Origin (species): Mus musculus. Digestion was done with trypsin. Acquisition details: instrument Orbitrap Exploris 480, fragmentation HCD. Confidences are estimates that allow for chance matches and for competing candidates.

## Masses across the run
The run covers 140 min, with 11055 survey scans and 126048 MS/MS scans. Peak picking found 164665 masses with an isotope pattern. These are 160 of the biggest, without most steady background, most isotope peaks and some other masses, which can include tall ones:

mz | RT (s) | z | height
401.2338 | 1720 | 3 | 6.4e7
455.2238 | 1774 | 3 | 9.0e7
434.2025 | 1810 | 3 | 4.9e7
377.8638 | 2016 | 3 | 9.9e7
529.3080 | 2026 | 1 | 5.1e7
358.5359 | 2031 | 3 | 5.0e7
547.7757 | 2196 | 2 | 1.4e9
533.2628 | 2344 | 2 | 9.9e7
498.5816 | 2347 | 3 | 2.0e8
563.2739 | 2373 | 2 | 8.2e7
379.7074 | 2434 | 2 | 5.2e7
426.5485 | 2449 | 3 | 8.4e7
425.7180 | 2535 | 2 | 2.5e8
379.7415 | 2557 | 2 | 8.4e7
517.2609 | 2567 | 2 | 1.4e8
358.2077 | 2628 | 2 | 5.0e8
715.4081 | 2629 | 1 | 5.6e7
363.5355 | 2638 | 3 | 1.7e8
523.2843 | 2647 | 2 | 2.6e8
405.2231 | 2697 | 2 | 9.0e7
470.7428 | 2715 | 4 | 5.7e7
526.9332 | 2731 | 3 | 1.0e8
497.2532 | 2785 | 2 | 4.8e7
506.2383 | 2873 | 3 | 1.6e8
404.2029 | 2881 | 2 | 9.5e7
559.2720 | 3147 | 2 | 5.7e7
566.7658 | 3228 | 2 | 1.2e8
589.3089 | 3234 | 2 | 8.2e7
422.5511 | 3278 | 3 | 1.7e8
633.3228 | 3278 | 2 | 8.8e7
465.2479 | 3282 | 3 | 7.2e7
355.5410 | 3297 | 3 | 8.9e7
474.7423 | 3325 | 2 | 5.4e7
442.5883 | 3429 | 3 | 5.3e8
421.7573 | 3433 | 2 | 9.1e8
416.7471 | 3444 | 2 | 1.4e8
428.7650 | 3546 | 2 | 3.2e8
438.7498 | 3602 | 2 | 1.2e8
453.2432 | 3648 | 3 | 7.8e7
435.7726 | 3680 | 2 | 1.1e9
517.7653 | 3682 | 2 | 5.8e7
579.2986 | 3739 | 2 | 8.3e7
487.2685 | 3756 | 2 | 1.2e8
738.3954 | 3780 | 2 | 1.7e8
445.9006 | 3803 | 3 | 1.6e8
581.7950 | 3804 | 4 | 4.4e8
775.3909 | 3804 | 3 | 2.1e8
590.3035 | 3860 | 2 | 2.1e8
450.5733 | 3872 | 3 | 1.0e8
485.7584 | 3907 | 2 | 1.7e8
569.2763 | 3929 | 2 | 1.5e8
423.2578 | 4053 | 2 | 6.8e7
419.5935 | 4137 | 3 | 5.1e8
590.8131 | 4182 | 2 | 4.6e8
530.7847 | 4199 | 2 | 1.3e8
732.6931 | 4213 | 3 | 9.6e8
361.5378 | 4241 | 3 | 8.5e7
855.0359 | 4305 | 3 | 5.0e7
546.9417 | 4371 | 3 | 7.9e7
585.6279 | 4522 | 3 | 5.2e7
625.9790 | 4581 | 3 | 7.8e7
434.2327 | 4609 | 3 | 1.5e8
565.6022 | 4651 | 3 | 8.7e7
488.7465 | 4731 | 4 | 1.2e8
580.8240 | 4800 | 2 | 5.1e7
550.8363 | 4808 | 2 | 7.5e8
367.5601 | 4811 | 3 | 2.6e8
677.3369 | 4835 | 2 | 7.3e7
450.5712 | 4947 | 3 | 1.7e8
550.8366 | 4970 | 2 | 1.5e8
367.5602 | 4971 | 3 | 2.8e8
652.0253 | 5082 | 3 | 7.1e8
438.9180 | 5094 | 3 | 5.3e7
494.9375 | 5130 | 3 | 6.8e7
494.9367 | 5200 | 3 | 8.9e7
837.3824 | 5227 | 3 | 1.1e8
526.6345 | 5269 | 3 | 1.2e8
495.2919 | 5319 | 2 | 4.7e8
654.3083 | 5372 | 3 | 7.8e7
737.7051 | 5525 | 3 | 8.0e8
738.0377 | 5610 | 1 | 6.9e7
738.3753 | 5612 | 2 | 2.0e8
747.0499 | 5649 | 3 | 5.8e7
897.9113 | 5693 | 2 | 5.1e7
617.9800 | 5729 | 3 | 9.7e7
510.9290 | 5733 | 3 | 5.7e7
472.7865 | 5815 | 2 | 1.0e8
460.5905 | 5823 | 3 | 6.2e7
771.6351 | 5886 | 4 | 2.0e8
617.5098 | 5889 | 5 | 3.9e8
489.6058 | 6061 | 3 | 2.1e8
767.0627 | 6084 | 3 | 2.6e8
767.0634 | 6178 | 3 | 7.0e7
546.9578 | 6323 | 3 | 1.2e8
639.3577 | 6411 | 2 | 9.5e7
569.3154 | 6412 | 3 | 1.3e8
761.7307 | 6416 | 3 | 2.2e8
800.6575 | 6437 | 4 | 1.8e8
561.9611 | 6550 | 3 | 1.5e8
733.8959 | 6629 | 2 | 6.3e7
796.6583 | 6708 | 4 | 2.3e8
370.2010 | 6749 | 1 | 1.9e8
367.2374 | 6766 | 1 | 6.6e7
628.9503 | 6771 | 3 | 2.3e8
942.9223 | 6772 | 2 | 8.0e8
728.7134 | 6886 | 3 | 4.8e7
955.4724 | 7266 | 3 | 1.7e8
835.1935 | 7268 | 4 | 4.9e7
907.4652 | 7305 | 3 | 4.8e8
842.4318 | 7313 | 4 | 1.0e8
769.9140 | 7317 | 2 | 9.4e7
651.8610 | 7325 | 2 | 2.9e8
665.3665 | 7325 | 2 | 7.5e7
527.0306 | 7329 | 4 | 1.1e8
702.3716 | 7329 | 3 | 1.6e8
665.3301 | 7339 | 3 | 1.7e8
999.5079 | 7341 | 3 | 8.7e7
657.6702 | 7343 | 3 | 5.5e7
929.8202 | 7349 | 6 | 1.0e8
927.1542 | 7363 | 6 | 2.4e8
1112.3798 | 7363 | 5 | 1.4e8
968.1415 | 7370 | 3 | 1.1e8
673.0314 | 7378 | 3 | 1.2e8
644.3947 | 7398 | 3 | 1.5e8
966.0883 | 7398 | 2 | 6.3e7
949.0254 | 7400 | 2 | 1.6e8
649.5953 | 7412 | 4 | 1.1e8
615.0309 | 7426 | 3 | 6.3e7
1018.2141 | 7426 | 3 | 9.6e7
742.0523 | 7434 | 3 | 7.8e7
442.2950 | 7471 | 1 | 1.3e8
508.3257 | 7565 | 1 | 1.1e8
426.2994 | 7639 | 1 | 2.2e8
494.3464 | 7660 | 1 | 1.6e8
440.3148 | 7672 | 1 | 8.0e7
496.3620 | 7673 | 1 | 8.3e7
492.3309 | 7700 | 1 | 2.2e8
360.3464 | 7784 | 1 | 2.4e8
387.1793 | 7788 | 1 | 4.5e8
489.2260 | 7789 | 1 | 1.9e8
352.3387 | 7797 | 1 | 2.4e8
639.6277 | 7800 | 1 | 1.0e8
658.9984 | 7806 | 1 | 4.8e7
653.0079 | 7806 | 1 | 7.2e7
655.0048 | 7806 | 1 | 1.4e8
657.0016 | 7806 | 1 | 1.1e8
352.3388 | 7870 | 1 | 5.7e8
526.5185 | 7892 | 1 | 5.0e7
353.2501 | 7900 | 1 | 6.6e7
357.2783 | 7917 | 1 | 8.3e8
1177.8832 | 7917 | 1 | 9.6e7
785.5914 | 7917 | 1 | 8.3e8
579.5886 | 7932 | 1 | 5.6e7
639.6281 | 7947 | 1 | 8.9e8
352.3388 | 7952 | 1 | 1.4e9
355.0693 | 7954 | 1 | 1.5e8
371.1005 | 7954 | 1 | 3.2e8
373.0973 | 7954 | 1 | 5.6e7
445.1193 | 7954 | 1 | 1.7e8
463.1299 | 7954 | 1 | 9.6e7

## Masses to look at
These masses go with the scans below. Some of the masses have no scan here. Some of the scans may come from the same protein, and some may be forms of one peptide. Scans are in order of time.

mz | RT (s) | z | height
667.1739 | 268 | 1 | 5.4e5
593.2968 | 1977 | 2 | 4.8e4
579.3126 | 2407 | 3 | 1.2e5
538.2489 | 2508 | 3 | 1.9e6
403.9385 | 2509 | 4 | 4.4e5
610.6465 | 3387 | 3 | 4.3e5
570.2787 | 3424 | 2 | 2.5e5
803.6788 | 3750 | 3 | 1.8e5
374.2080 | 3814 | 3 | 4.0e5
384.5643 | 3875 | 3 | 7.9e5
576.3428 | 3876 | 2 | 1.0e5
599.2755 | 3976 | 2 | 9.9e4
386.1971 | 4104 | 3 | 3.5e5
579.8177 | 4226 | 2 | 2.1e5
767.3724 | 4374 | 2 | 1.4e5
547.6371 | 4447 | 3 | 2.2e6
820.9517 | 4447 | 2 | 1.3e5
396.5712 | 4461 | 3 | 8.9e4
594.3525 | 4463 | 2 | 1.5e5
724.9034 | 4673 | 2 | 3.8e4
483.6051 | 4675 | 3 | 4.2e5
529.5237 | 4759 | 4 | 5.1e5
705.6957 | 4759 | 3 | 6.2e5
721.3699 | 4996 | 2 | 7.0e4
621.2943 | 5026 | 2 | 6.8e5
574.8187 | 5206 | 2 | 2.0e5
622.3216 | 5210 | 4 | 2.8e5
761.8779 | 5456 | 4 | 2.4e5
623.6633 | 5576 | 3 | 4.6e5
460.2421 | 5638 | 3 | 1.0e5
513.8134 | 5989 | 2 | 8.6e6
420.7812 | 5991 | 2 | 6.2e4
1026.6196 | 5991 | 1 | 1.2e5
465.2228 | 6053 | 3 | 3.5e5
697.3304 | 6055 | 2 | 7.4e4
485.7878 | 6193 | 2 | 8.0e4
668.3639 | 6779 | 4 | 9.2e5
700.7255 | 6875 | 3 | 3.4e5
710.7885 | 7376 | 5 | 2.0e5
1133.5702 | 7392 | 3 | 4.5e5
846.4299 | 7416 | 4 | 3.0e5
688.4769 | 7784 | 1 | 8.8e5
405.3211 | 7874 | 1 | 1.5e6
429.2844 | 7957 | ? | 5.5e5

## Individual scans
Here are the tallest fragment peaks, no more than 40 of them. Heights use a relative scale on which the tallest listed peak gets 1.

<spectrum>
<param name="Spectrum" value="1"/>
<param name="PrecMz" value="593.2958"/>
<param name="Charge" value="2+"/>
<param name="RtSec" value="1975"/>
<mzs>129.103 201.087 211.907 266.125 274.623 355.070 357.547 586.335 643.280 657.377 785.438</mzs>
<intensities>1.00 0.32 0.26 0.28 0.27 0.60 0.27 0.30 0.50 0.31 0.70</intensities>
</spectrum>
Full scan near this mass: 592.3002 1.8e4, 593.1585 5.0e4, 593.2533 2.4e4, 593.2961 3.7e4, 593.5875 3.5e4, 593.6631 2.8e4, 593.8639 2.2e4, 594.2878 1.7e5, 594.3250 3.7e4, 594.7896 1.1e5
Labelled peaks: 201.09 = b2 | 586.34 = y6 | 657.38 = y7 | 785.44 = y9
Leading candidate: EAEAGAAAVGPSR, high, 90%
Source protein: Vacuolar protein sorting-associated protein 18 homolog (Vps18, Q8R307)

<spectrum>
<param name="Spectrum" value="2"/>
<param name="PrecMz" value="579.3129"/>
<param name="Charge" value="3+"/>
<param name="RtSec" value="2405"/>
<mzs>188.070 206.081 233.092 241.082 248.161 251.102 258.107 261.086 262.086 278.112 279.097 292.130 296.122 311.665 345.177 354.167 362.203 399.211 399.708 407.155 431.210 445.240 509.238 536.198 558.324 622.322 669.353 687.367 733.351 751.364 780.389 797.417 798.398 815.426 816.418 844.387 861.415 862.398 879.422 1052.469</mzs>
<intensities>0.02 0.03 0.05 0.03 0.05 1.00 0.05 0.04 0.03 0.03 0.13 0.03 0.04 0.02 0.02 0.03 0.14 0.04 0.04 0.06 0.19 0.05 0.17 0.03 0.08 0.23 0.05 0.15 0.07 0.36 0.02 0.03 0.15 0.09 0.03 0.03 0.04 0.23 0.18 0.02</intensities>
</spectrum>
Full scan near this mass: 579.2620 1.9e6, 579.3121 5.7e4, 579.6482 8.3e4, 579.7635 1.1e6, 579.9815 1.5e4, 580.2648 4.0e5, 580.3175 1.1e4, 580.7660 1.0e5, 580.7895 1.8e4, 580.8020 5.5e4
Labelled peaks: nothing assigned
Leading candidate: no peptide assigned
Part of the spectrum fits: DYQELM[Oxidation]NTK (2+, m/z 579.26): 248.16 = y2 | 279.10 = b2 | 362.20 = y3 | 407.16 = b3 | 509.24 = y4 | 536.20 = b4 | 622.32 = y5 | 751.36 = y6 | 879.42 = y7

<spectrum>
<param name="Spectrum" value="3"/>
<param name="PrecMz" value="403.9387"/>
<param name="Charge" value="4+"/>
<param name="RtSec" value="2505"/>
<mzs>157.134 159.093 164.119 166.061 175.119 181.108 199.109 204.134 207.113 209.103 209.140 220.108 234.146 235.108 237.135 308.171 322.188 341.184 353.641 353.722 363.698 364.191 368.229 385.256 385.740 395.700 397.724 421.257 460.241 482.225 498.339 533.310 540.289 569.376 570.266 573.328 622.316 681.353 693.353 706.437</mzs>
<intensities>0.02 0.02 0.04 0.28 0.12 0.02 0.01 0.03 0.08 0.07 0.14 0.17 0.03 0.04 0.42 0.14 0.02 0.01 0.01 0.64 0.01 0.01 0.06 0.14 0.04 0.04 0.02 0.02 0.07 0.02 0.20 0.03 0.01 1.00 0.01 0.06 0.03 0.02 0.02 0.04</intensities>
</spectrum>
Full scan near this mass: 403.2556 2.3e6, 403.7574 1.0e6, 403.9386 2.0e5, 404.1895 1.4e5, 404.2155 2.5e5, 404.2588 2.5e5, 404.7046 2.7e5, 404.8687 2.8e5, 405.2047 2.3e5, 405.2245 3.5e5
Labelled peaks: 204.13 = y2 | 341.18 = y6++ | 397.72 = y7++ | 482.23 = y4 | 681.35 = y6
Leading candidate: KDDTDDEIAKYDGK, high, 90%
Source protein: Calnexin (Canx, P35564)

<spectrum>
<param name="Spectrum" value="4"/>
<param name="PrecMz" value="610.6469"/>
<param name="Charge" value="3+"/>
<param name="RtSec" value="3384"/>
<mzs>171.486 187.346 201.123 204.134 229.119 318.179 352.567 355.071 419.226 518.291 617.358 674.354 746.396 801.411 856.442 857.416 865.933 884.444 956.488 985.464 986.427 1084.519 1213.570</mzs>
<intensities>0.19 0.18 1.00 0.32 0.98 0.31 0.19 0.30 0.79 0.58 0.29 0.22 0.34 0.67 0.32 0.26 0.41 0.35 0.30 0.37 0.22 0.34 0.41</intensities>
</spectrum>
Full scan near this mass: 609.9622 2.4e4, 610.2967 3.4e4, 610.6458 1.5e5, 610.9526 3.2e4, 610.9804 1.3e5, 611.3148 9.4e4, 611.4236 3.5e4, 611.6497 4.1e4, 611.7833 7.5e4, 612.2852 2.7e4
Labelled peaks: 201.12 = a2 | 204.13 = y2 | 229.12 = b2 | 318.18 = y3 | 419.23 = y4 | 518.29 = y5 | 617.36 = y6 | 746.40 = y7 | 801.41 = y15++ | 857.42 = y16-NH3++ | 865.93 = y16++ | 884.44 = b8 | 1084.52 = b10 | 1213.57 = b11
Leading candidate: VEVVRDGEAEEVVTNGK, very high, 99%
Source protein: Protein-arginine deiminase type-2 (Padi2, Q08642)

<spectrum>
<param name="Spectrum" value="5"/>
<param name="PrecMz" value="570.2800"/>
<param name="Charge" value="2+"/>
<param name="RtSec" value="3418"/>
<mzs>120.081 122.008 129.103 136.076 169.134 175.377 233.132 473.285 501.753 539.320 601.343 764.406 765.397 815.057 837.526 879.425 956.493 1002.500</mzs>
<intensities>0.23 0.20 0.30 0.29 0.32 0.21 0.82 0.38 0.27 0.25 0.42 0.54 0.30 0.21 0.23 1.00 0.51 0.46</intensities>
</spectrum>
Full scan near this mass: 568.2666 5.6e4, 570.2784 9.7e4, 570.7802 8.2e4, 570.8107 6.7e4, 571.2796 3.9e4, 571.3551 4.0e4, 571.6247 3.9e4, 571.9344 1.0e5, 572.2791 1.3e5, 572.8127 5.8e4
Labelled peaks: 136.08 = Imm-Y | 233.13 = a2 | 473.29 = y4 | 601.34 = y5 | 764.41 = y6 | 879.43 = y7
Leading candidate: M[Oxidation]LDYQGLQR, very high, 99%
Source protein: Galactocerebrosidase (Galc, P54818)

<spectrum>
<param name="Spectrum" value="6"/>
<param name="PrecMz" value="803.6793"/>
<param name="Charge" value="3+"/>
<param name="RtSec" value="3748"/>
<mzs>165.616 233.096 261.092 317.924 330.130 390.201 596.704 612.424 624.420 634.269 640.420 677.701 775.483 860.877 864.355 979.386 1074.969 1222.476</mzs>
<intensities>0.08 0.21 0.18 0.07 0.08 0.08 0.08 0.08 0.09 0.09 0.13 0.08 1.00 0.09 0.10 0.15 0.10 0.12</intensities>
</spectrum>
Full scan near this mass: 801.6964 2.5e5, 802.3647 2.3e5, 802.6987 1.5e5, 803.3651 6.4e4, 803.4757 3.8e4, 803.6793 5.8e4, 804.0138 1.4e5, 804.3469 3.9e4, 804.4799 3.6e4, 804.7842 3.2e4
Labelled peaks: 233.10 = a2 | 261.09 = b2 | 330.13 = int EAE | 390.20 = y4 | 634.27 = y6 | 860.88 = y15++ | 864.36 = y8 | 979.39 = y9 | 1074.97 = y19++ | 1222.48 = y11
Leading candidate: MEAEEVKEQINEDTEEDGGEK, high, 90%
Source protein: High mobility group nucleosome-binding domain-containing protein 5 (Hmgn5, Q9JL35)

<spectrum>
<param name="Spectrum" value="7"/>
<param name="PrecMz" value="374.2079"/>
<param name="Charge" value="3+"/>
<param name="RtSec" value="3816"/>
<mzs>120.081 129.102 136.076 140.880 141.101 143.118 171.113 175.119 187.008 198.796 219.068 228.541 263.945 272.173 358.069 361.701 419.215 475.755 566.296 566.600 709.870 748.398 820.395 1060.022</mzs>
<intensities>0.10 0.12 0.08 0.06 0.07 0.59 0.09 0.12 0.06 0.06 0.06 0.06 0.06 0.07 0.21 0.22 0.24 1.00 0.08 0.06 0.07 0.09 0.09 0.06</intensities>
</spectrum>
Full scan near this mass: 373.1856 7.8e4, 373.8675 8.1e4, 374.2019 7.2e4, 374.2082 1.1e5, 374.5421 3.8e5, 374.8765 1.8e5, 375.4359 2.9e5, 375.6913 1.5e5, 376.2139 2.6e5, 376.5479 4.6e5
Labelled peaks: 136.08 = Imm-Y | 143.12 = a2 | 171.11 = b2 | 175.12 = y1 | 361.70 = y5++ | 419.22 = y6++ | 475.76 = y7++ | 566.30 = y4 | 820.40 = y6-NH3
Leading candidate: GLIDRDLYR, very high, 99%
Source protein: Desmoplakin (Dsp, E9Q557)

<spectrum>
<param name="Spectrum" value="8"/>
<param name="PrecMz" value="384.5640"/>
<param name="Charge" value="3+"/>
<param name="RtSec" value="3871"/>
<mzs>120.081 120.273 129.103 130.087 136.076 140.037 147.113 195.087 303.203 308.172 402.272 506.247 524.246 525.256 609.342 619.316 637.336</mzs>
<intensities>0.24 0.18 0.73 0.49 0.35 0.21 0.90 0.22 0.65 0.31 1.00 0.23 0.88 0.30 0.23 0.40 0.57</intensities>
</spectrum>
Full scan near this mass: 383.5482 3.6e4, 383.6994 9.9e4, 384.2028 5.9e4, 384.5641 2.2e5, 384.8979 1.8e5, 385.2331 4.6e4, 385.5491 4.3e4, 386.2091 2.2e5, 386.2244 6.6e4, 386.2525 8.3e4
Labelled peaks: 129.10 = y1-H2O | 130.09 = y1-NH3 | 147.11 = y1 | 195.09 = int GH | 303.20 = y3 | 308.17 = b3 | 402.27 = y4 | 524.25 = b5 | 619.32 = b6-H2O | 637.34 = b6
Leading candidate: LGHTDILVGVK, very high, 99%
Source protein: Exosome complex exonuclease RRP42 (Exosc7, Q9D0M0)

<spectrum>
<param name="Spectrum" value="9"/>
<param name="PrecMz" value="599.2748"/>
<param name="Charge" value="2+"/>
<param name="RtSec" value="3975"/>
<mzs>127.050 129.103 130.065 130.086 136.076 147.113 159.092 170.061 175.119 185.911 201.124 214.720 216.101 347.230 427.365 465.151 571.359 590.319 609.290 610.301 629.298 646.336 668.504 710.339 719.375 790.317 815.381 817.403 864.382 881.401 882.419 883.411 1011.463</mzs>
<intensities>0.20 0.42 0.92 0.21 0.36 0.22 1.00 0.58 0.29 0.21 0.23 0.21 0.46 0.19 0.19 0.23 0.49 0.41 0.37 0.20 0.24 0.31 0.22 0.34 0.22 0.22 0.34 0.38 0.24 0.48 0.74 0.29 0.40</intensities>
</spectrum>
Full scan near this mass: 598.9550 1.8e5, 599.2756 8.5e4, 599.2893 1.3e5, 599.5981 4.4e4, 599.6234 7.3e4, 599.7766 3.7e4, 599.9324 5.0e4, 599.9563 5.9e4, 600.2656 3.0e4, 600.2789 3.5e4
Labelled peaks: 129.10 = y1-H2O | 130.09 = y1-NH3 | 136.08 = Imm-Y | 147.11 = y1 | 159.09 = Imm-W | 347.23 = y3 | 590.32 = y5 | 882.42 = y7 | 1011.46 = y8
Leading candidate: WEYENELSK, high, 90%
Source protein: Desmoplakin (Dsp, E9Q557)

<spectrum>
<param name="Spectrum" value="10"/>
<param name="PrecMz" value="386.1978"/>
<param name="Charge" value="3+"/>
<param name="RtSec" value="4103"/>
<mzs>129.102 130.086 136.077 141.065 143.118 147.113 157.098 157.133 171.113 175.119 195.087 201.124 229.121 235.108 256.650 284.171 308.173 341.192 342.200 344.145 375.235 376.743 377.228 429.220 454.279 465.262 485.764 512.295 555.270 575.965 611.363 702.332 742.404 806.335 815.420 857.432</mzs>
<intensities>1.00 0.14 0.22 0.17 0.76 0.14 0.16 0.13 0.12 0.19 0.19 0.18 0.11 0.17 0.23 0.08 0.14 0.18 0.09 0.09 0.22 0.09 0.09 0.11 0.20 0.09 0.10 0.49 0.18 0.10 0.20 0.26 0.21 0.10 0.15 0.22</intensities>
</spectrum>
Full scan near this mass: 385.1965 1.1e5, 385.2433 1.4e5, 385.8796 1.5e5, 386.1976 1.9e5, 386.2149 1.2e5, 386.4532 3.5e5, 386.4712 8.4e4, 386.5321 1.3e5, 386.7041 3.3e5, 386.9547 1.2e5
Labelled peaks: 175.12 = y1 | 256.65 = y4++ | 344.15 = int DLD | 375.24 = y3 | 429.22 = y7++ | 485.76 = y8++ | 512.30 = y4 | 611.36 = y5 | 742.40 = y6 | 857.43 = y7
Leading candidate: ADLDMVHLSR, very high, 99%
Source protein: Tyrosine-protein phosphatase non-receptor type substrate 1 (Sirpa, P97797)

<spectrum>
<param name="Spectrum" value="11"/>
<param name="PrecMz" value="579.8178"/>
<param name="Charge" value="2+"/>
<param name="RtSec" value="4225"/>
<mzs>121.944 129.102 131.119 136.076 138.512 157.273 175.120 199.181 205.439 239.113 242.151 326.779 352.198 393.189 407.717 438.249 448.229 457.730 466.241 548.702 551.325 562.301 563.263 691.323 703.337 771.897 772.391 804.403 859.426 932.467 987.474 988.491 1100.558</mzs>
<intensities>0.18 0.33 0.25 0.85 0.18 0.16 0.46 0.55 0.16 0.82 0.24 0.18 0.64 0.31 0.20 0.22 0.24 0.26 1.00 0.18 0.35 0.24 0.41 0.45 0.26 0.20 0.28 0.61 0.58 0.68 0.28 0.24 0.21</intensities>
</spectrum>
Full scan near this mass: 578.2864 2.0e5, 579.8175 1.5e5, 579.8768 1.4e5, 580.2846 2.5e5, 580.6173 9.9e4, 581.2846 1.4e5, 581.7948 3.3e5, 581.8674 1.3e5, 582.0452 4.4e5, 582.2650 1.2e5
Labelled peaks: 175.12 = y1 | 199.18 = a2 | 457.73 = y7-H2O++ | 563.26 = y4 | 691.32 = y5 | 804.40 = y6 | 932.47 = y7
Leading candidate: LLQLQEQMR, high, 95%
Source protein: Desmoplakin (Dsp, E9Q557)

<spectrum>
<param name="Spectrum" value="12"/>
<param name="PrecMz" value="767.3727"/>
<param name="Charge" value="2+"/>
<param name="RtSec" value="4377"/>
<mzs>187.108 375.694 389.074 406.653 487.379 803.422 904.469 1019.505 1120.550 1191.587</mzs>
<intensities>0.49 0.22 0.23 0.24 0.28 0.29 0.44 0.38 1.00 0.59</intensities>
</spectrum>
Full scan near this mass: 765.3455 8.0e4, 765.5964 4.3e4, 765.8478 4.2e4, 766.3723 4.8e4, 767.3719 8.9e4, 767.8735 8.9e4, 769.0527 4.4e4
Labelled peaks: 187.11 = a2 | 803.42 = y7 | 904.47 = y8 | 1019.51 = y9 | 1120.55 = y10 | 1191.59 = y11
Leading candidate: DVQATDTSIEELGR, high, 90%
Source protein: Stomatin-like protein 2, mitochondrial (Stoml2, Q99JB2)

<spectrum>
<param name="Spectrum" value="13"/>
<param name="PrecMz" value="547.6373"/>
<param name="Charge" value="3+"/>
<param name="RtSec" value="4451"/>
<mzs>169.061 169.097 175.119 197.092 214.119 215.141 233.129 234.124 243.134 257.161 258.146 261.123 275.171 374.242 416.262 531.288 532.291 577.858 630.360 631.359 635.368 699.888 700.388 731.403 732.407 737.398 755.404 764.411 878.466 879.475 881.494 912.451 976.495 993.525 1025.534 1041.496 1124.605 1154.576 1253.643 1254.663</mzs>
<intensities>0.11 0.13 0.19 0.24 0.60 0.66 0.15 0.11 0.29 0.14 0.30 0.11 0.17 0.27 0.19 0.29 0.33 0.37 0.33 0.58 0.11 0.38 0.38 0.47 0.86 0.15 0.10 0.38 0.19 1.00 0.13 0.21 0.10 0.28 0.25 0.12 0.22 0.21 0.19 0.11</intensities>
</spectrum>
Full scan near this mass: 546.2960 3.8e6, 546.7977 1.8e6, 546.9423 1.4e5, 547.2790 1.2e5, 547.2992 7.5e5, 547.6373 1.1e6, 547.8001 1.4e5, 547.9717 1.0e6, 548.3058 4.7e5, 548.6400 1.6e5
Labelled peaks: 215.14 = a2 | 243.13 = b2 | 257.16 = y2-H2O | 258.15 = y2-NH3 | 275.17 = y2 | 374.24 = y3 | 577.86 = y10++ | 635.37 = y11++ | 699.89 = y12++ | 700.39 = y12++ iso1 | 755.40 = y13-H2O++ | 764.41 = y13++ | 1154.58 = b10
Leading candidate: LEEDVRNLNAIVQK, very high, 99%
Source protein: Coronin-1A (Coro1a, O89053)

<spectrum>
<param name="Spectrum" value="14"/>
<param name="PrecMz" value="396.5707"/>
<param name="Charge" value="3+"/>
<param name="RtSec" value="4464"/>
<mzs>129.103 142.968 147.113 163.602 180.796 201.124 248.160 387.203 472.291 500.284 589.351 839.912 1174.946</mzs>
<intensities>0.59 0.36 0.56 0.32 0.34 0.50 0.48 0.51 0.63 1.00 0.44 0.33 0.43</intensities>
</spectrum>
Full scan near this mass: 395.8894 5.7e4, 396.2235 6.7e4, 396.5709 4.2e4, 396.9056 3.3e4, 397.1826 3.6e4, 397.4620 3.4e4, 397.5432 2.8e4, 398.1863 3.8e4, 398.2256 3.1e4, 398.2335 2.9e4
Labelled peaks: 129.10 = y1-H2O | 147.11 = y1 | 248.16 = y2 | 387.20 = b3 | 472.29 = a4 | 500.28 = b4 | 589.35 = y5
Leading candidate: RETLVEVLTK, very high, 99%
Source protein: Unconventional myosin-IXb (Myo9b, Q9QY06)

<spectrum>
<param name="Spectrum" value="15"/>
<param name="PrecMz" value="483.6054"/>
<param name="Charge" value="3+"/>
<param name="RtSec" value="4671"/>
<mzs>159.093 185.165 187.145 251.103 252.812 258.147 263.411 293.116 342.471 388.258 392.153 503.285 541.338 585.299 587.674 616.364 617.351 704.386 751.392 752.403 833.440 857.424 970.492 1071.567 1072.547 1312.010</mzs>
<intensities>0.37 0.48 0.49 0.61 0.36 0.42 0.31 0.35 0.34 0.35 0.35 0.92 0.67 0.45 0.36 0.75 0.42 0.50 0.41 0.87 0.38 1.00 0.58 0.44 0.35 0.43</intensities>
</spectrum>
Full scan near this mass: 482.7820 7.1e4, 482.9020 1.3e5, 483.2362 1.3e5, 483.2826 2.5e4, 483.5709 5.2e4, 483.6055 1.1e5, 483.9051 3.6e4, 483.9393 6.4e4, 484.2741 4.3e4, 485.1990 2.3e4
Labelled peaks: 258.15 = y2-NH3 | 388.26 = y3 | 503.29 = y4 | 541.34 = b5 | 616.36 = y5 | 704.39 = b6 | 833.44 = b7
Leading candidate: KALVEYEIDLQK, high, 90%
Source protein: Poly [ADP-ribose] polymerase 1 (Parp1, P11103)

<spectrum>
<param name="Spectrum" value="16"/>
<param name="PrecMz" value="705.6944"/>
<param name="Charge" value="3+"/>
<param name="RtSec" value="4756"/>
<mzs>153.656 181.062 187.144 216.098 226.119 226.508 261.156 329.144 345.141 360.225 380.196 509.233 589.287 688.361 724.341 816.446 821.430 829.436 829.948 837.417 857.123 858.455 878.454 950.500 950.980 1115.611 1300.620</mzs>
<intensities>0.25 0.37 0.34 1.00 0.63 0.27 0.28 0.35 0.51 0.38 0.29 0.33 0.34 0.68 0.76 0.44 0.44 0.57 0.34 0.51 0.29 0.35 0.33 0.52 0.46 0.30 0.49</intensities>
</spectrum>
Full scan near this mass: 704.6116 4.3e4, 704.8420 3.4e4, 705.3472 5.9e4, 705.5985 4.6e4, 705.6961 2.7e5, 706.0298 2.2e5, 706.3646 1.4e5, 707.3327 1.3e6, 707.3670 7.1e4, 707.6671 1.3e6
Labelled peaks: 216.10 = b2 | 261.16 = y2 | 329.14 = int VND | 345.14 = b3 | 360.23 = y3 | 380.20 = int ELH | 509.23 = int ELHE | 589.29 = y5 | 688.36 = y6 | 816.45 = y7 | 829.44 = y14++ | 837.42 = b7 | 950.50 = y16++ | 1115.61 = y10
Leading candidate: SQELHELYEGLKVNDVNK, very high, 99%
Source protein: Pyridoxal kinase (Pdxk, Q8K183)

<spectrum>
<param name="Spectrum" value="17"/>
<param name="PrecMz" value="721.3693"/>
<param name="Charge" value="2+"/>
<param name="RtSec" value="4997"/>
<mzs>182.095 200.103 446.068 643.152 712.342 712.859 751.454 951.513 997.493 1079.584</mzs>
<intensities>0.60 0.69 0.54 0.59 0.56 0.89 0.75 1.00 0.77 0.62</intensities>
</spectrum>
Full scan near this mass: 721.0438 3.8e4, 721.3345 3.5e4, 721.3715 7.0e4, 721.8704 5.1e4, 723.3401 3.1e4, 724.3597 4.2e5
Labelled peaks: 182.10 = b2-H2O | 200.10 = b2 | 712.86 = parent-NH3++ | 951.51 = y8 | 1079.58 = y9
Leading candidate: QAYQEAFEISKK, high, 85% / something unlisted, very low, 15%
Source protein: 14-3-3 protein beta/alpha (Ywhab, Q9CQV8) (or a close relative)

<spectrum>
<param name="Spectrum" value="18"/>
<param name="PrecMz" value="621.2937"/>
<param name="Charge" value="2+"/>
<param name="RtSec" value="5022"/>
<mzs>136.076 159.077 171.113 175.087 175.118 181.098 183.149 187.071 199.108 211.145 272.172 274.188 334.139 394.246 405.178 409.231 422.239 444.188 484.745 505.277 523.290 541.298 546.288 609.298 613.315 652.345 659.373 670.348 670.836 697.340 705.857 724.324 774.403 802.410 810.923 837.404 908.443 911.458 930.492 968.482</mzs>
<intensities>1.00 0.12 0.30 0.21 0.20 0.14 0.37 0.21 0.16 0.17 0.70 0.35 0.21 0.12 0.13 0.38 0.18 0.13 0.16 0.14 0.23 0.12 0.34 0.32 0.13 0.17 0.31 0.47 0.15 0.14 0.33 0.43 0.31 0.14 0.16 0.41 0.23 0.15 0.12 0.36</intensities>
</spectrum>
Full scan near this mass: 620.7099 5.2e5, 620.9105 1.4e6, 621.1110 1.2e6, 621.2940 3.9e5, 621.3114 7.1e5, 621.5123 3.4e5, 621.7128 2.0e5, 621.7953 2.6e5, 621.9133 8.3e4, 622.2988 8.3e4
Labelled peaks: 136.08 = Imm-Y | 159.08 = a2 | 175.12 = y1 | 187.07 = b2 | 274.19 = y2 | 334.14 = b3 | 405.18 = b4 | 609.30 = y5 | 724.32 = y6 | 837.40 = y7 | 908.44 = y8
Leading candidate: GEFAIDGYDVR, very high, 99%
Source protein: Src kinase-associated phosphoprotein 2 (Skap2, Q3UND0)

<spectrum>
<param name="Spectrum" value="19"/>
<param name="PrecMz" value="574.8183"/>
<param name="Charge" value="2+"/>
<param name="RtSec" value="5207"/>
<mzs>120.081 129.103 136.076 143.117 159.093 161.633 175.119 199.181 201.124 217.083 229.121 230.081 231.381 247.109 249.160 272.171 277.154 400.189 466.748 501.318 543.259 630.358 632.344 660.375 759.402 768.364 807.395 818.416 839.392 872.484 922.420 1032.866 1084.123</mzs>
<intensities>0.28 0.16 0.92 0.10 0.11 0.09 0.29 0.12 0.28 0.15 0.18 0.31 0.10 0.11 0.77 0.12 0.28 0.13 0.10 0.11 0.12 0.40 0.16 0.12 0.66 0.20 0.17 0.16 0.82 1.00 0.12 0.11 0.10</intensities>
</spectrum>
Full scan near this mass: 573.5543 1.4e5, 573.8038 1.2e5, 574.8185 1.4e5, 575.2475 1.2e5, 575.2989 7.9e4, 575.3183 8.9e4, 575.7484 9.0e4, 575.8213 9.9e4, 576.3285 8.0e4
Labelled peaks: 136.08 = Imm-Y | 175.12 = y1 | 249.16 = a2 | 277.15 = b2 | 501.32 = y4 | 630.36 = y5 | 759.40 = y6 | 872.48 = y7
Leading candidate: YIIEELNVR, very high, 99%
Source protein: Isoleucine--tRNA ligase, cytoplasmic (Iars1, Q8BU30)

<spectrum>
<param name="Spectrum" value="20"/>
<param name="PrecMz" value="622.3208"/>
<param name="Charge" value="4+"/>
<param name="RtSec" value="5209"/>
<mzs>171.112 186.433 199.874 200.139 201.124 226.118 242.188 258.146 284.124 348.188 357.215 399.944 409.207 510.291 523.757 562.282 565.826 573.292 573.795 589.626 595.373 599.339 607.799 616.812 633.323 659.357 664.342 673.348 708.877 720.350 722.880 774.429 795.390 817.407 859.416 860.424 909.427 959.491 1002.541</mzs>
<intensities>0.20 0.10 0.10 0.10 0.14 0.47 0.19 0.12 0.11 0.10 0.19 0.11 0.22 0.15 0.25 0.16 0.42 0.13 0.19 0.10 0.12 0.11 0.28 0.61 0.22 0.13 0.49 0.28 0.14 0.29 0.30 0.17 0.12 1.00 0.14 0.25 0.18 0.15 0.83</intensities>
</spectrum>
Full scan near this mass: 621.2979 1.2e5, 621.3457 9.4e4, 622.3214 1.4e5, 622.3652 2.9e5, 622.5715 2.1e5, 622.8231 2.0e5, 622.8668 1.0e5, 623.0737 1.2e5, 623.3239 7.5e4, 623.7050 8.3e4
Labelled peaks: 201.12 = int SL | 226.12 = int PQ | 258.15 = b2 | 409.21 = y8++ | 523.76 = b8++ | 562.28 = y5 | 573.29 = b9++ | 607.80 = b10-H2O++ | 616.81 = b10++ | 633.32 = y6 | 664.34 = b11-H2O++ | 673.35 = b11++ | 720.35 = y7 | 722.88 = b12++ | 817.41 = y8
Leading candidate: KENFYNIHVSLVPQPSATGEQK, high, 90%
Source protein: CTP synthase 2 (Ctps2, P70303)

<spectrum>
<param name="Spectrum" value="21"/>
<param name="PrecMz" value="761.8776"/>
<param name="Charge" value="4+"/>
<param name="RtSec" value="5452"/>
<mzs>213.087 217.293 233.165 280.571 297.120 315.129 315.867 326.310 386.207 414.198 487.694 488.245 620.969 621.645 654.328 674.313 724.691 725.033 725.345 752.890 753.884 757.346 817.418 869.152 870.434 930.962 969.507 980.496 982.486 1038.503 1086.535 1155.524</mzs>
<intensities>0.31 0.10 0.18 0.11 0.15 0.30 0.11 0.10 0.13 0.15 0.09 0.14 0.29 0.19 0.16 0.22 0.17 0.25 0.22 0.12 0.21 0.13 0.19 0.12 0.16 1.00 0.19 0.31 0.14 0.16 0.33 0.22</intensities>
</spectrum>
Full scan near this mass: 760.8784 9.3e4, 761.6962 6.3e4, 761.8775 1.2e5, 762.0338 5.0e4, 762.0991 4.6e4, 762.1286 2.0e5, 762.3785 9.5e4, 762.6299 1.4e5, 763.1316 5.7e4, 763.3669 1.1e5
Labelled peaks: 213.09 = int PD | 297.12 = b4-H2O | 315.13 = b4 | 386.21 = a5 | 414.20 = b5 | 488.25 = y4 | 620.97 = y16+++ | 674.31 = y6 | 724.69 = y19+++ | 752.89 = y13++ | 930.96 = y16++ | 980.50 = y17++ | 1086.54 = y19++ | 1155.52 = y10
Leading candidate: GGAEVQIFAPDVPQMHVIDHTKGEPSER, high, 90%
Source protein: Glutamine amidotransferase-like class 1 domain-containing protein 3, mitochondrial (Gatd3, Q9D172)

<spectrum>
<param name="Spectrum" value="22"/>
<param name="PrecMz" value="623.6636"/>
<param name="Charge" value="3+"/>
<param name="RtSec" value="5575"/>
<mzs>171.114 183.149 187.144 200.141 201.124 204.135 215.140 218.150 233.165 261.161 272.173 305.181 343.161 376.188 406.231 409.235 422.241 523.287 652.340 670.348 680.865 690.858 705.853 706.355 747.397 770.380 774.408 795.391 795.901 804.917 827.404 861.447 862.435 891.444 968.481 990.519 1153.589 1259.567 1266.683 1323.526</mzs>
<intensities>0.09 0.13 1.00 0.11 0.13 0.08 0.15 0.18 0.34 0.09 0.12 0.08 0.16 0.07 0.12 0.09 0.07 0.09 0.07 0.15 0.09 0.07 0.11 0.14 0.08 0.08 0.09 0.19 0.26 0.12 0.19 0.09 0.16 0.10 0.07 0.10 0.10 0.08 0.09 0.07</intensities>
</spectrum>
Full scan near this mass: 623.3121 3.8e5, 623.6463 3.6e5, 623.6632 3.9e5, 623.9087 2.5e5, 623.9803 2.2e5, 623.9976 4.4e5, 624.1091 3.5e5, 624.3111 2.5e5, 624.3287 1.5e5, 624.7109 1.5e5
Labelled peaks: 204.14 = y2 | 233.17 = a2 | 261.16 = b2 | 305.18 = y3 | 343.16 = int DIN | 376.19 = b3 | 406.23 = y4 | 690.86 = y12++ | 747.40 = y7 | 795.90 = y14-H2O++ | 804.92 = y14++ | 861.45 = y15++ | 862.44 = y8 | 990.52 = y9 | 1153.59 = y10 | 1266.68 = y11
Leading candidate: FLDINLYKDNNITTGK, very high, 99%
Source protein: CTP synthase 2 (Ctps2, P70303)

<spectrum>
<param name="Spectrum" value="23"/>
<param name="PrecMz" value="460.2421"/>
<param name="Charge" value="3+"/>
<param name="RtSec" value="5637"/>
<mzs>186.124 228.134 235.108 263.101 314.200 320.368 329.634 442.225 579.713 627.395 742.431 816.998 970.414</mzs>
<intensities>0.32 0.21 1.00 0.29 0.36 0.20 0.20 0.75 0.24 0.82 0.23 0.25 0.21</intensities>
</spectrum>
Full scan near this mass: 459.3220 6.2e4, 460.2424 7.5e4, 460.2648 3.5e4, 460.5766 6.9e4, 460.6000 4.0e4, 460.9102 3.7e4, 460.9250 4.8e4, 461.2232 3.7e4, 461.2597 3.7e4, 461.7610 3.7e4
Labelled peaks: 228.13 = int LN | 235.11 = a2 | 263.10 = b2 | 314.20 = y5++ | 627.40 = y5 | 742.43 = y6
Leading candidate: DFGVAFDPLNRK, high, 90%
Source protein: Nesprin-3 (Syne3, Q4FZC9)

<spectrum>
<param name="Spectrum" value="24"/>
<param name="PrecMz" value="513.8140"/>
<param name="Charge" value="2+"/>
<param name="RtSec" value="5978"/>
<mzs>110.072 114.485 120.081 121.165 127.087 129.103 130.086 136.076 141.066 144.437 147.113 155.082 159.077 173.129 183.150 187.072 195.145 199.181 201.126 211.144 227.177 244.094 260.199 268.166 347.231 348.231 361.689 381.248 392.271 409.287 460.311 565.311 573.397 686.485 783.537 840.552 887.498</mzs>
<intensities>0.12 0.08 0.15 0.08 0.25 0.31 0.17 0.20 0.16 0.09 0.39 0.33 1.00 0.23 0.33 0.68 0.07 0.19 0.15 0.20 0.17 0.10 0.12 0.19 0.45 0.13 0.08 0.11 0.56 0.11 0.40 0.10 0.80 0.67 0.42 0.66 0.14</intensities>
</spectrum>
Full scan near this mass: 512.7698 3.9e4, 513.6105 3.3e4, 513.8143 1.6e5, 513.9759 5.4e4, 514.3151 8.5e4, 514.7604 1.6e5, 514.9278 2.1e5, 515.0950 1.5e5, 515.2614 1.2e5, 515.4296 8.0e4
Labelled peaks: 127.09 = int GP-CO | 129.10 = y1-H2O | 130.09 = y1-NH3 | 147.11 = y1 | 155.08 = int GP | 159.08 = a2 | 173.13 = int IS-CO | 183.15 = int PL-CO | 187.07 = b2 | 199.18 = int LL-CO | 201.13 = int IS | 211.14 = int PL | 227.18 = int LL | 244.09 = b3 | 260.20 = y2 | 268.17 = int GPL | 347.23 = y3 | 381.25 = int GPLL | 392.27 = y7++ | 460.31 = y4 | 573.40 = y5 | 686.49 = y6 | 783.54 = y7 | 840.55 = y8
Leading candidate: DAGPLLISLK, very high, 99%
Source protein: Coronin-1A (Coro1a, O89053)

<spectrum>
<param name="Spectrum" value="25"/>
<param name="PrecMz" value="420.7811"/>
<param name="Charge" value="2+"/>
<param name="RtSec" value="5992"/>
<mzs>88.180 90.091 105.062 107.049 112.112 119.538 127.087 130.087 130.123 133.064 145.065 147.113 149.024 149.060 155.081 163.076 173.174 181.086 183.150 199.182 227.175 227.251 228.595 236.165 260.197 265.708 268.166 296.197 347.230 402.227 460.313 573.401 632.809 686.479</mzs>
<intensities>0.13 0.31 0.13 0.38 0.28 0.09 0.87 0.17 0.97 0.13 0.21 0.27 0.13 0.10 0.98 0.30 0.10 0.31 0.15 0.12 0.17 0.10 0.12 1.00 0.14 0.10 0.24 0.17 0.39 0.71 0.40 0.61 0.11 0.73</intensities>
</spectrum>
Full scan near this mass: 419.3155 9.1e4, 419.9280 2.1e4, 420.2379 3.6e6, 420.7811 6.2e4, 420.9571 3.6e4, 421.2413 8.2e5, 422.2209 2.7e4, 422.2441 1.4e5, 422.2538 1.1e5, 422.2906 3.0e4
Relative to scan 24, this peptide measures about 186.07 Da lighter. The two peak together, so the shorter may have broken off the longer in the ion source. Shared peaks include scan 24's y1, y2, y3, y4, y5 and y6.
Labelled peaks: 127.09 = a2 | 130.09 = y1-NH3 | 147.11 = y1 | 155.08 = b2 | 199.18 = int LL-CO | 227.18 = int LL | 260.20 = y2 | 268.17 = b3 | 347.23 = y3 | 460.31 = y4 | 573.40 = y5 | 686.48 = y6
Leading candidate: GPLLISLK, very high, 99%
Source protein: Coronin-1A (Coro1a, O89053)

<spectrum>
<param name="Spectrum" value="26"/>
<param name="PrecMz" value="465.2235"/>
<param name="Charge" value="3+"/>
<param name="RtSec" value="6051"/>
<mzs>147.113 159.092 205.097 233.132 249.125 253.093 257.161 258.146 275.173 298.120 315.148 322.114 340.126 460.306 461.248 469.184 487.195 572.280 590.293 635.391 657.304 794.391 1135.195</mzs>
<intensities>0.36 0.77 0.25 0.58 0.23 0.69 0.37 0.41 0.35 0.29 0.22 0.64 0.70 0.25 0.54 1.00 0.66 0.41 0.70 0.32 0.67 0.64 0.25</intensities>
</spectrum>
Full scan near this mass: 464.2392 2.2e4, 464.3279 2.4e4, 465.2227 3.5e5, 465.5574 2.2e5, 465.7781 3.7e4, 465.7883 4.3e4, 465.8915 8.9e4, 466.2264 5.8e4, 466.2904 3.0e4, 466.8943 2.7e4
Labelled peaks: 147.11 = y1 | 159.09 = Imm-W | 205.10 = int GF | 253.09 = b2 | 257.16 = y2-H2O | 258.15 = y2-NH3 | 275.17 = y2 | 315.15 = int WQ | 322.11 = b3-H2O | 340.13 = b3 | 461.25 = y3 | 469.18 = b4-H2O | 487.20 = b4 | 572.28 = y4-H2O | 590.29 = y4 | 657.30 = b6 | 794.39 = y6
Leading candidate: DHSFLGFEWQK, very high, 99%
Source protein: Src kinase-associated phosphoprotein 2 (Skap2, Q3UND0)

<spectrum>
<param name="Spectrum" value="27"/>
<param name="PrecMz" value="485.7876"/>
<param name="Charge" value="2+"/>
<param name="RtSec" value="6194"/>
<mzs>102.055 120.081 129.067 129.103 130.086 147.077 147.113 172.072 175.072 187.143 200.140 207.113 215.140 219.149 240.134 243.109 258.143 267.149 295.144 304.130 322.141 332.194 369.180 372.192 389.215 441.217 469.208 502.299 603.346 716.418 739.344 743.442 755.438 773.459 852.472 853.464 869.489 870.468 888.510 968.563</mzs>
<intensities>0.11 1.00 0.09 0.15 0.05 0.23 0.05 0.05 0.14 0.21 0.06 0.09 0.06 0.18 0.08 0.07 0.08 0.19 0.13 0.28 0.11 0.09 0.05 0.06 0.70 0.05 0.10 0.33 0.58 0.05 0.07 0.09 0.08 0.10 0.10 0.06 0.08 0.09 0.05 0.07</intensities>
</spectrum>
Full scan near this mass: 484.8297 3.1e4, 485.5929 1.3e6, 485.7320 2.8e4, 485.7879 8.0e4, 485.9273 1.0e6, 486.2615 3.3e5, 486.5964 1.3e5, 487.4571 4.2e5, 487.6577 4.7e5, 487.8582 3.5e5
Labelled peaks: 129.10 = y1-H2O | 130.09 = y1-NH3 | 147.11 = y1 | 258.14 = y2-NH3 | 372.19 = y3-NH3 | 389.22 = y3 | 502.30 = y4
Leading candidate: QILNLNQK, high, 90%
Source protein: Nesprin-2 (Syne2, Q6ZWQ0)

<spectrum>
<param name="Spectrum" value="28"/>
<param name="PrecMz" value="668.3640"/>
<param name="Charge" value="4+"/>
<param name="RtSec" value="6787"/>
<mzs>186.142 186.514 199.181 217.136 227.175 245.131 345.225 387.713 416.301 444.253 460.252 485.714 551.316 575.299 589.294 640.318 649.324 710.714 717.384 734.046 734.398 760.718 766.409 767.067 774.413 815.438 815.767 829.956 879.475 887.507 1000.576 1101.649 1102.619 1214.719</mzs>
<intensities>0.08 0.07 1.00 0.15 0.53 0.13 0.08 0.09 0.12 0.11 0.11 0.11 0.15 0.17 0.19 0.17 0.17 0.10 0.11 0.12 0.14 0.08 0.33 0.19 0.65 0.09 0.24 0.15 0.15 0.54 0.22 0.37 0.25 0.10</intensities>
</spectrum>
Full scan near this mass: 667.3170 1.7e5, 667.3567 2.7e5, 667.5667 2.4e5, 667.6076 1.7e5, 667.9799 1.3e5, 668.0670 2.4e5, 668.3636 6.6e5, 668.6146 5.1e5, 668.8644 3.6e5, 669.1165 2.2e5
Labelled peaks: 199.18 = a2 | 217.14 = int FP-CO | 227.18 = b2 | 245.13 = int FP | 345.23 = y3 | 387.71 = y7++ | 444.25 = y8++ | 460.25 = y4 | 551.32 = y10++ | 589.29 = y5 | 717.38 = y6 | 734.05 = y20+++ | 766.41 = y21+++ | 774.41 = y7 | 815.44 = y22+++ | 815.77 = y22+++ iso1 | 887.51 = y8 | 1000.58 = y9 | 1214.72 = y11
Leading candidate: IIFPAAEDKDQDLITIIGKEDAVR, very high, 99%
Source protein: Vigilin (Hdlbp, Q8VDJ3)

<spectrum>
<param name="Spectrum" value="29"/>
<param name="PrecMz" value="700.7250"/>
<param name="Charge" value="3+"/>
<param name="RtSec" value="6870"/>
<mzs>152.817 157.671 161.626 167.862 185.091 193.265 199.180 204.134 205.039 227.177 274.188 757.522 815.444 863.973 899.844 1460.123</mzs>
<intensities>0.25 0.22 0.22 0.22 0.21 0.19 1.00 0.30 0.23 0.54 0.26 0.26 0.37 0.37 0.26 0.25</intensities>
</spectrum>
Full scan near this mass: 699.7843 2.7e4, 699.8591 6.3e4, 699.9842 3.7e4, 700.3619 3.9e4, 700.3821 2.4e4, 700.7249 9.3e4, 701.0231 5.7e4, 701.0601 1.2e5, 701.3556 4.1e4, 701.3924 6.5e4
Labelled peaks: 199.18 = a2 | 204.13 = y2 | 227.18 = b2 | 757.52 = y7 | 815.44 = y15++ | 863.97 = y16++
Leading candidate: IIFPAAEDKDQDLITIIGK, high, 90%
Source protein: Vigilin (Hdlbp, Q8VDJ3)

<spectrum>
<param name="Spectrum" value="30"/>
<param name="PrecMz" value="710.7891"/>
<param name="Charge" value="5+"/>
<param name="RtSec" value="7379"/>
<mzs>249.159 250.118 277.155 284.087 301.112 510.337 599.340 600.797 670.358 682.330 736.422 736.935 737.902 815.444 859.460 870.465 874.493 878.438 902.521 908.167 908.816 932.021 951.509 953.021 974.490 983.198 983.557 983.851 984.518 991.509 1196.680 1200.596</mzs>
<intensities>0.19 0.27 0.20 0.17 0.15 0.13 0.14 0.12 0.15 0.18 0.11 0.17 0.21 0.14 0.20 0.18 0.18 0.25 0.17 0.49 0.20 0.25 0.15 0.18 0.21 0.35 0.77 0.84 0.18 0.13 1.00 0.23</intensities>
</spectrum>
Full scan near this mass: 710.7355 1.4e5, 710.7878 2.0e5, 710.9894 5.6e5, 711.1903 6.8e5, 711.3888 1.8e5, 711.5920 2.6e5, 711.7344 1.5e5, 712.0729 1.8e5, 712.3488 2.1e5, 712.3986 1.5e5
Labelled peaks: 510.34 = y4 | 736.42 = y13++ | 874.49 = y15++ | 932.02 = y16++ | 974.49 = b16-H2O++ | 983.20 = y25+++ | 1196.68 = y11
Leading candidate: LLVNYPEPYRSEILDYLFKPNFGASLHILK, low, 60% / something unlisted, low, 40%
Source protein: Galactocerebrosidase (Galc, P54818), if the peptide is right

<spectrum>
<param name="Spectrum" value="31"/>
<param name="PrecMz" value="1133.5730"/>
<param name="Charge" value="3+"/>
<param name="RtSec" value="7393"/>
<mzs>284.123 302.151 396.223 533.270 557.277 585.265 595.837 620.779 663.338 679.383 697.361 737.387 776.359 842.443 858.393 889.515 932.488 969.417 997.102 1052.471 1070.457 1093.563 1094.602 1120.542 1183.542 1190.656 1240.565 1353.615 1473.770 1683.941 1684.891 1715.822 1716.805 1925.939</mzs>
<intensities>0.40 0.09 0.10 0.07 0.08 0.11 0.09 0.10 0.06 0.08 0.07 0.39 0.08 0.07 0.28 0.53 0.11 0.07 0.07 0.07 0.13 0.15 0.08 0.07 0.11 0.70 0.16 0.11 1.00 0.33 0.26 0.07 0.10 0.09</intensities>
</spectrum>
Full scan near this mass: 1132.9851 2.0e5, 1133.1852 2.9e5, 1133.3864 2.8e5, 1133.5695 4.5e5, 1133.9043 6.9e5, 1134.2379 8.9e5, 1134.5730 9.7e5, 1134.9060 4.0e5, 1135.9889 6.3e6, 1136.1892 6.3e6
Labelled peaks: 284.12 = int PGE | 302.15 = int PGF | 396.22 = int PLNA | 585.27 = int PGEPGF | 595.84 = y11++ | 620.78 = b11++ | 679.38 = y6 | 737.39 = y14++ | 776.36 = b14-NH3++ | 842.44 = y16++ | 858.39 = b15++ | 889.52 = y8 | 969.42 = b8 | 1070.46 = b9 | 1183.54 = b10 | 1190.66 = y11 | 1240.57 = b11 | 1353.62 = b12 | 1473.77 = y14 | 1683.94 = y16 | 1715.82 = b15 | 1925.94 = b17
Leading candidate: SQGEKEM[Oxidation]YTLGITNFPIPGEPGFPLNAIYAK, high, 90%
Source protein: Actin-related protein 2/3 complex subunit 3 (Arpc3, Q9JM76)

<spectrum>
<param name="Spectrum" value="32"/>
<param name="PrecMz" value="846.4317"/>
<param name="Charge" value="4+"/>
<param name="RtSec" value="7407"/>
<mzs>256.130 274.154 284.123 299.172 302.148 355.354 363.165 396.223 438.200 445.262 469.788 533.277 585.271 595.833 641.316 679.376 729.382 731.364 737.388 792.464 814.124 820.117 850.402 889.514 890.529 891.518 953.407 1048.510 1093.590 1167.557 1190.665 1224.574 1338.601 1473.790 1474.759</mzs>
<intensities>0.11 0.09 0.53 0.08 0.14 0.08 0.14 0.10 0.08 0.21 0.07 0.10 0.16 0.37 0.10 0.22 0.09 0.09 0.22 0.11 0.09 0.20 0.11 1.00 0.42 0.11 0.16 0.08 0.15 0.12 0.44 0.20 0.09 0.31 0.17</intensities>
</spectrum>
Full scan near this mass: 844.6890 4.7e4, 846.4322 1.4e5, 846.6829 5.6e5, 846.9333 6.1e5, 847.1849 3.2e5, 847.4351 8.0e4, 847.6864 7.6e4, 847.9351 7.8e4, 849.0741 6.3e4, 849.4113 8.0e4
Relative to scan 31, the neutral mass is about 16.00 Da lighter. Recurring here: that scan's y6, y8, y11, y11++, y14 and y14++. Shifted by that mass, divided by the ion's charge: that scan's b8 to 953.41, b10 to 1167.56, b11 to 1224.57, b15++ to 850.40.
Labelled peaks: 284.12 = int PGE | 299.17 = int LNA | 363.17 = int TNF | 396.22 = int PLNA | 438.20 = int PGEPG | 445.26 = y8++ | 585.27 = int PGEPGF | 595.83 = y11++ | 679.38 = y6 | 737.39 = y14++ | 792.46 = y7 | 850.40 = b15++ | 889.51 = y8 | 953.41 = b8 | 1093.59 = y10 | 1167.56 = b10 | 1190.67 = y11 | 1224.57 = b11 | 1473.79 = y14
Leading candidate: SQGEKEMYTLGITNFPIPGEPGFPLNAIYAK, high, 90%
Source protein: Actin-related protein 2/3 complex subunit 3 (Arpc3, Q9JM76)

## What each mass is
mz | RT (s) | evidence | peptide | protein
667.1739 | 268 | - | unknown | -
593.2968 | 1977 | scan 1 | EAEAGAAAVGPSR | Vps18
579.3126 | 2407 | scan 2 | unknown | -
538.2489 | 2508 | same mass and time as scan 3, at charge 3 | KDDTDDEIAKYDGK | Canx
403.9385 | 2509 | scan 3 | KDDTDDEIAKYDGK | Canx
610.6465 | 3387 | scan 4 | VEVVRDGEAEEVVTNGK | Padi2
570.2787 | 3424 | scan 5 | M[Oxidation]LDYQGLQR | Galc
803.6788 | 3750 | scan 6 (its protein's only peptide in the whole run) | MEAEEVKEQINEDTEEDGGEK | Hmgn5 (rests on one peptide)
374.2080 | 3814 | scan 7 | GLIDRDLYR | Dsp
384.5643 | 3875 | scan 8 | LGHTDILVGVK | Exosc7
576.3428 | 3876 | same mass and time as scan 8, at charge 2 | LGHTDILVGVK | Exosc7
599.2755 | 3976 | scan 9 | WEYENELSK | Dsp
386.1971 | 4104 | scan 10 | ADLDMVHLSR | Sirpa
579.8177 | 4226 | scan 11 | LLQLQEQMR | Dsp
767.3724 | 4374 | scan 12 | DVQATDTSIEELGR | Stoml2
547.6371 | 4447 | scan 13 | LEEDVRNLNAIVQK | Coro1a
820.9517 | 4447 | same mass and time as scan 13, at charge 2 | LEEDVRNLNAIVQK | Coro1a
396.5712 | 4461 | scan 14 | RETLVEVLTK | Myo9b
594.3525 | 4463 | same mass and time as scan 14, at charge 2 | RETLVEVLTK | Myo9b
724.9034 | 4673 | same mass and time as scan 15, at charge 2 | KALVEYEIDLQK | Parp1
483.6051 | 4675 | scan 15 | KALVEYEIDLQK | Parp1
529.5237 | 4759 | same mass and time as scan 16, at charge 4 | SQELHELYEGLKVNDVNK | Pdxk
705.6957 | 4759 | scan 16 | SQELHELYEGLKVNDVNK | Pdxk
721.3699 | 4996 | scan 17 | QAYQEAFEISKK | Ywhab (or a close relative)
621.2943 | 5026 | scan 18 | GEFAIDGYDVR | Skap2
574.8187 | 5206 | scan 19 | YIIEELNVR | Iars1
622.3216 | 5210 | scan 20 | KENFYNIHVSLVPQPSATGEQK | Ctps2
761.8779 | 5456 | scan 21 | GGAEVQIFAPDVPQMHVIDHTKGEPSER | Gatd3
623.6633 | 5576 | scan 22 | FLDINLYKDNNITTGK | Ctps2
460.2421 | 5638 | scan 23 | DFGVAFDPLNRK | Syne3
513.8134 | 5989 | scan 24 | DAGPLLISLK | Coro1a
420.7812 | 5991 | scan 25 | GPLLISLK | Coro1a
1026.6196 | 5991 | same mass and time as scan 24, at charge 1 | DAGPLLISLK | Coro1a
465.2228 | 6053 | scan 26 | DHSFLGFEWQK | Skap2
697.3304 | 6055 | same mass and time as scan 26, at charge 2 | DHSFLGFEWQK | Skap2
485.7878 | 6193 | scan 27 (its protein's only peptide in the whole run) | QILNLNQK | Syne2 (rests on one peptide)
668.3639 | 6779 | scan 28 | IIFPAAEDKDQDLITIIGKEDAVR | Hdlbp
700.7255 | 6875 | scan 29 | IIFPAAEDKDQDLITIIGK | Hdlbp
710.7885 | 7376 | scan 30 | LLVNYPEPYRSEILDYLFKPNFGASLHILK (uncertain) | Galc, if the peptide is right
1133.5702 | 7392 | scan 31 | SQGEKEM[Oxidation]YTLGITNFPIPGEPGFPLNAIYAK | Arpc3
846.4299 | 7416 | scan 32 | SQGEKEMYTLGITNFPIPGEPGFPLNAIYAK | Arpc3
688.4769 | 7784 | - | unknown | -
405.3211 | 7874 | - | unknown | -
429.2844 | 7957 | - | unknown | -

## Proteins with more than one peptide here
- Scans 7, 9 and 11: 3 peptides of Desmoplakin (Dsp, E9Q557). These scans cover residues 154-162, 1354-1362 and 2164-2172 of its 2883 residues.
- Scans 13, 24 and 25: 3 peptides of Coronin-1A (Coro1a, O89053). These scans cover residues 384-393 and 433-446 of its 461 residues.
- Scans 18 and 26: 2 peptides of Src kinase-associated phosphoprotein 2 (Skap2, Q3UND0). These scans cover residues 129-139 and 162-172 of its 358 residues.
- Scans 20 and 22: 2 peptides of CTP synthase 2 (Ctps2, P70303). These scans cover residues 77-92 and 172-193 of its 586 residues.
- Scans 28 and 29: 2 peptides of Vigilin (Hdlbp, Q8VDJ3). These scans cover residues 761-784 of its 1268 residues.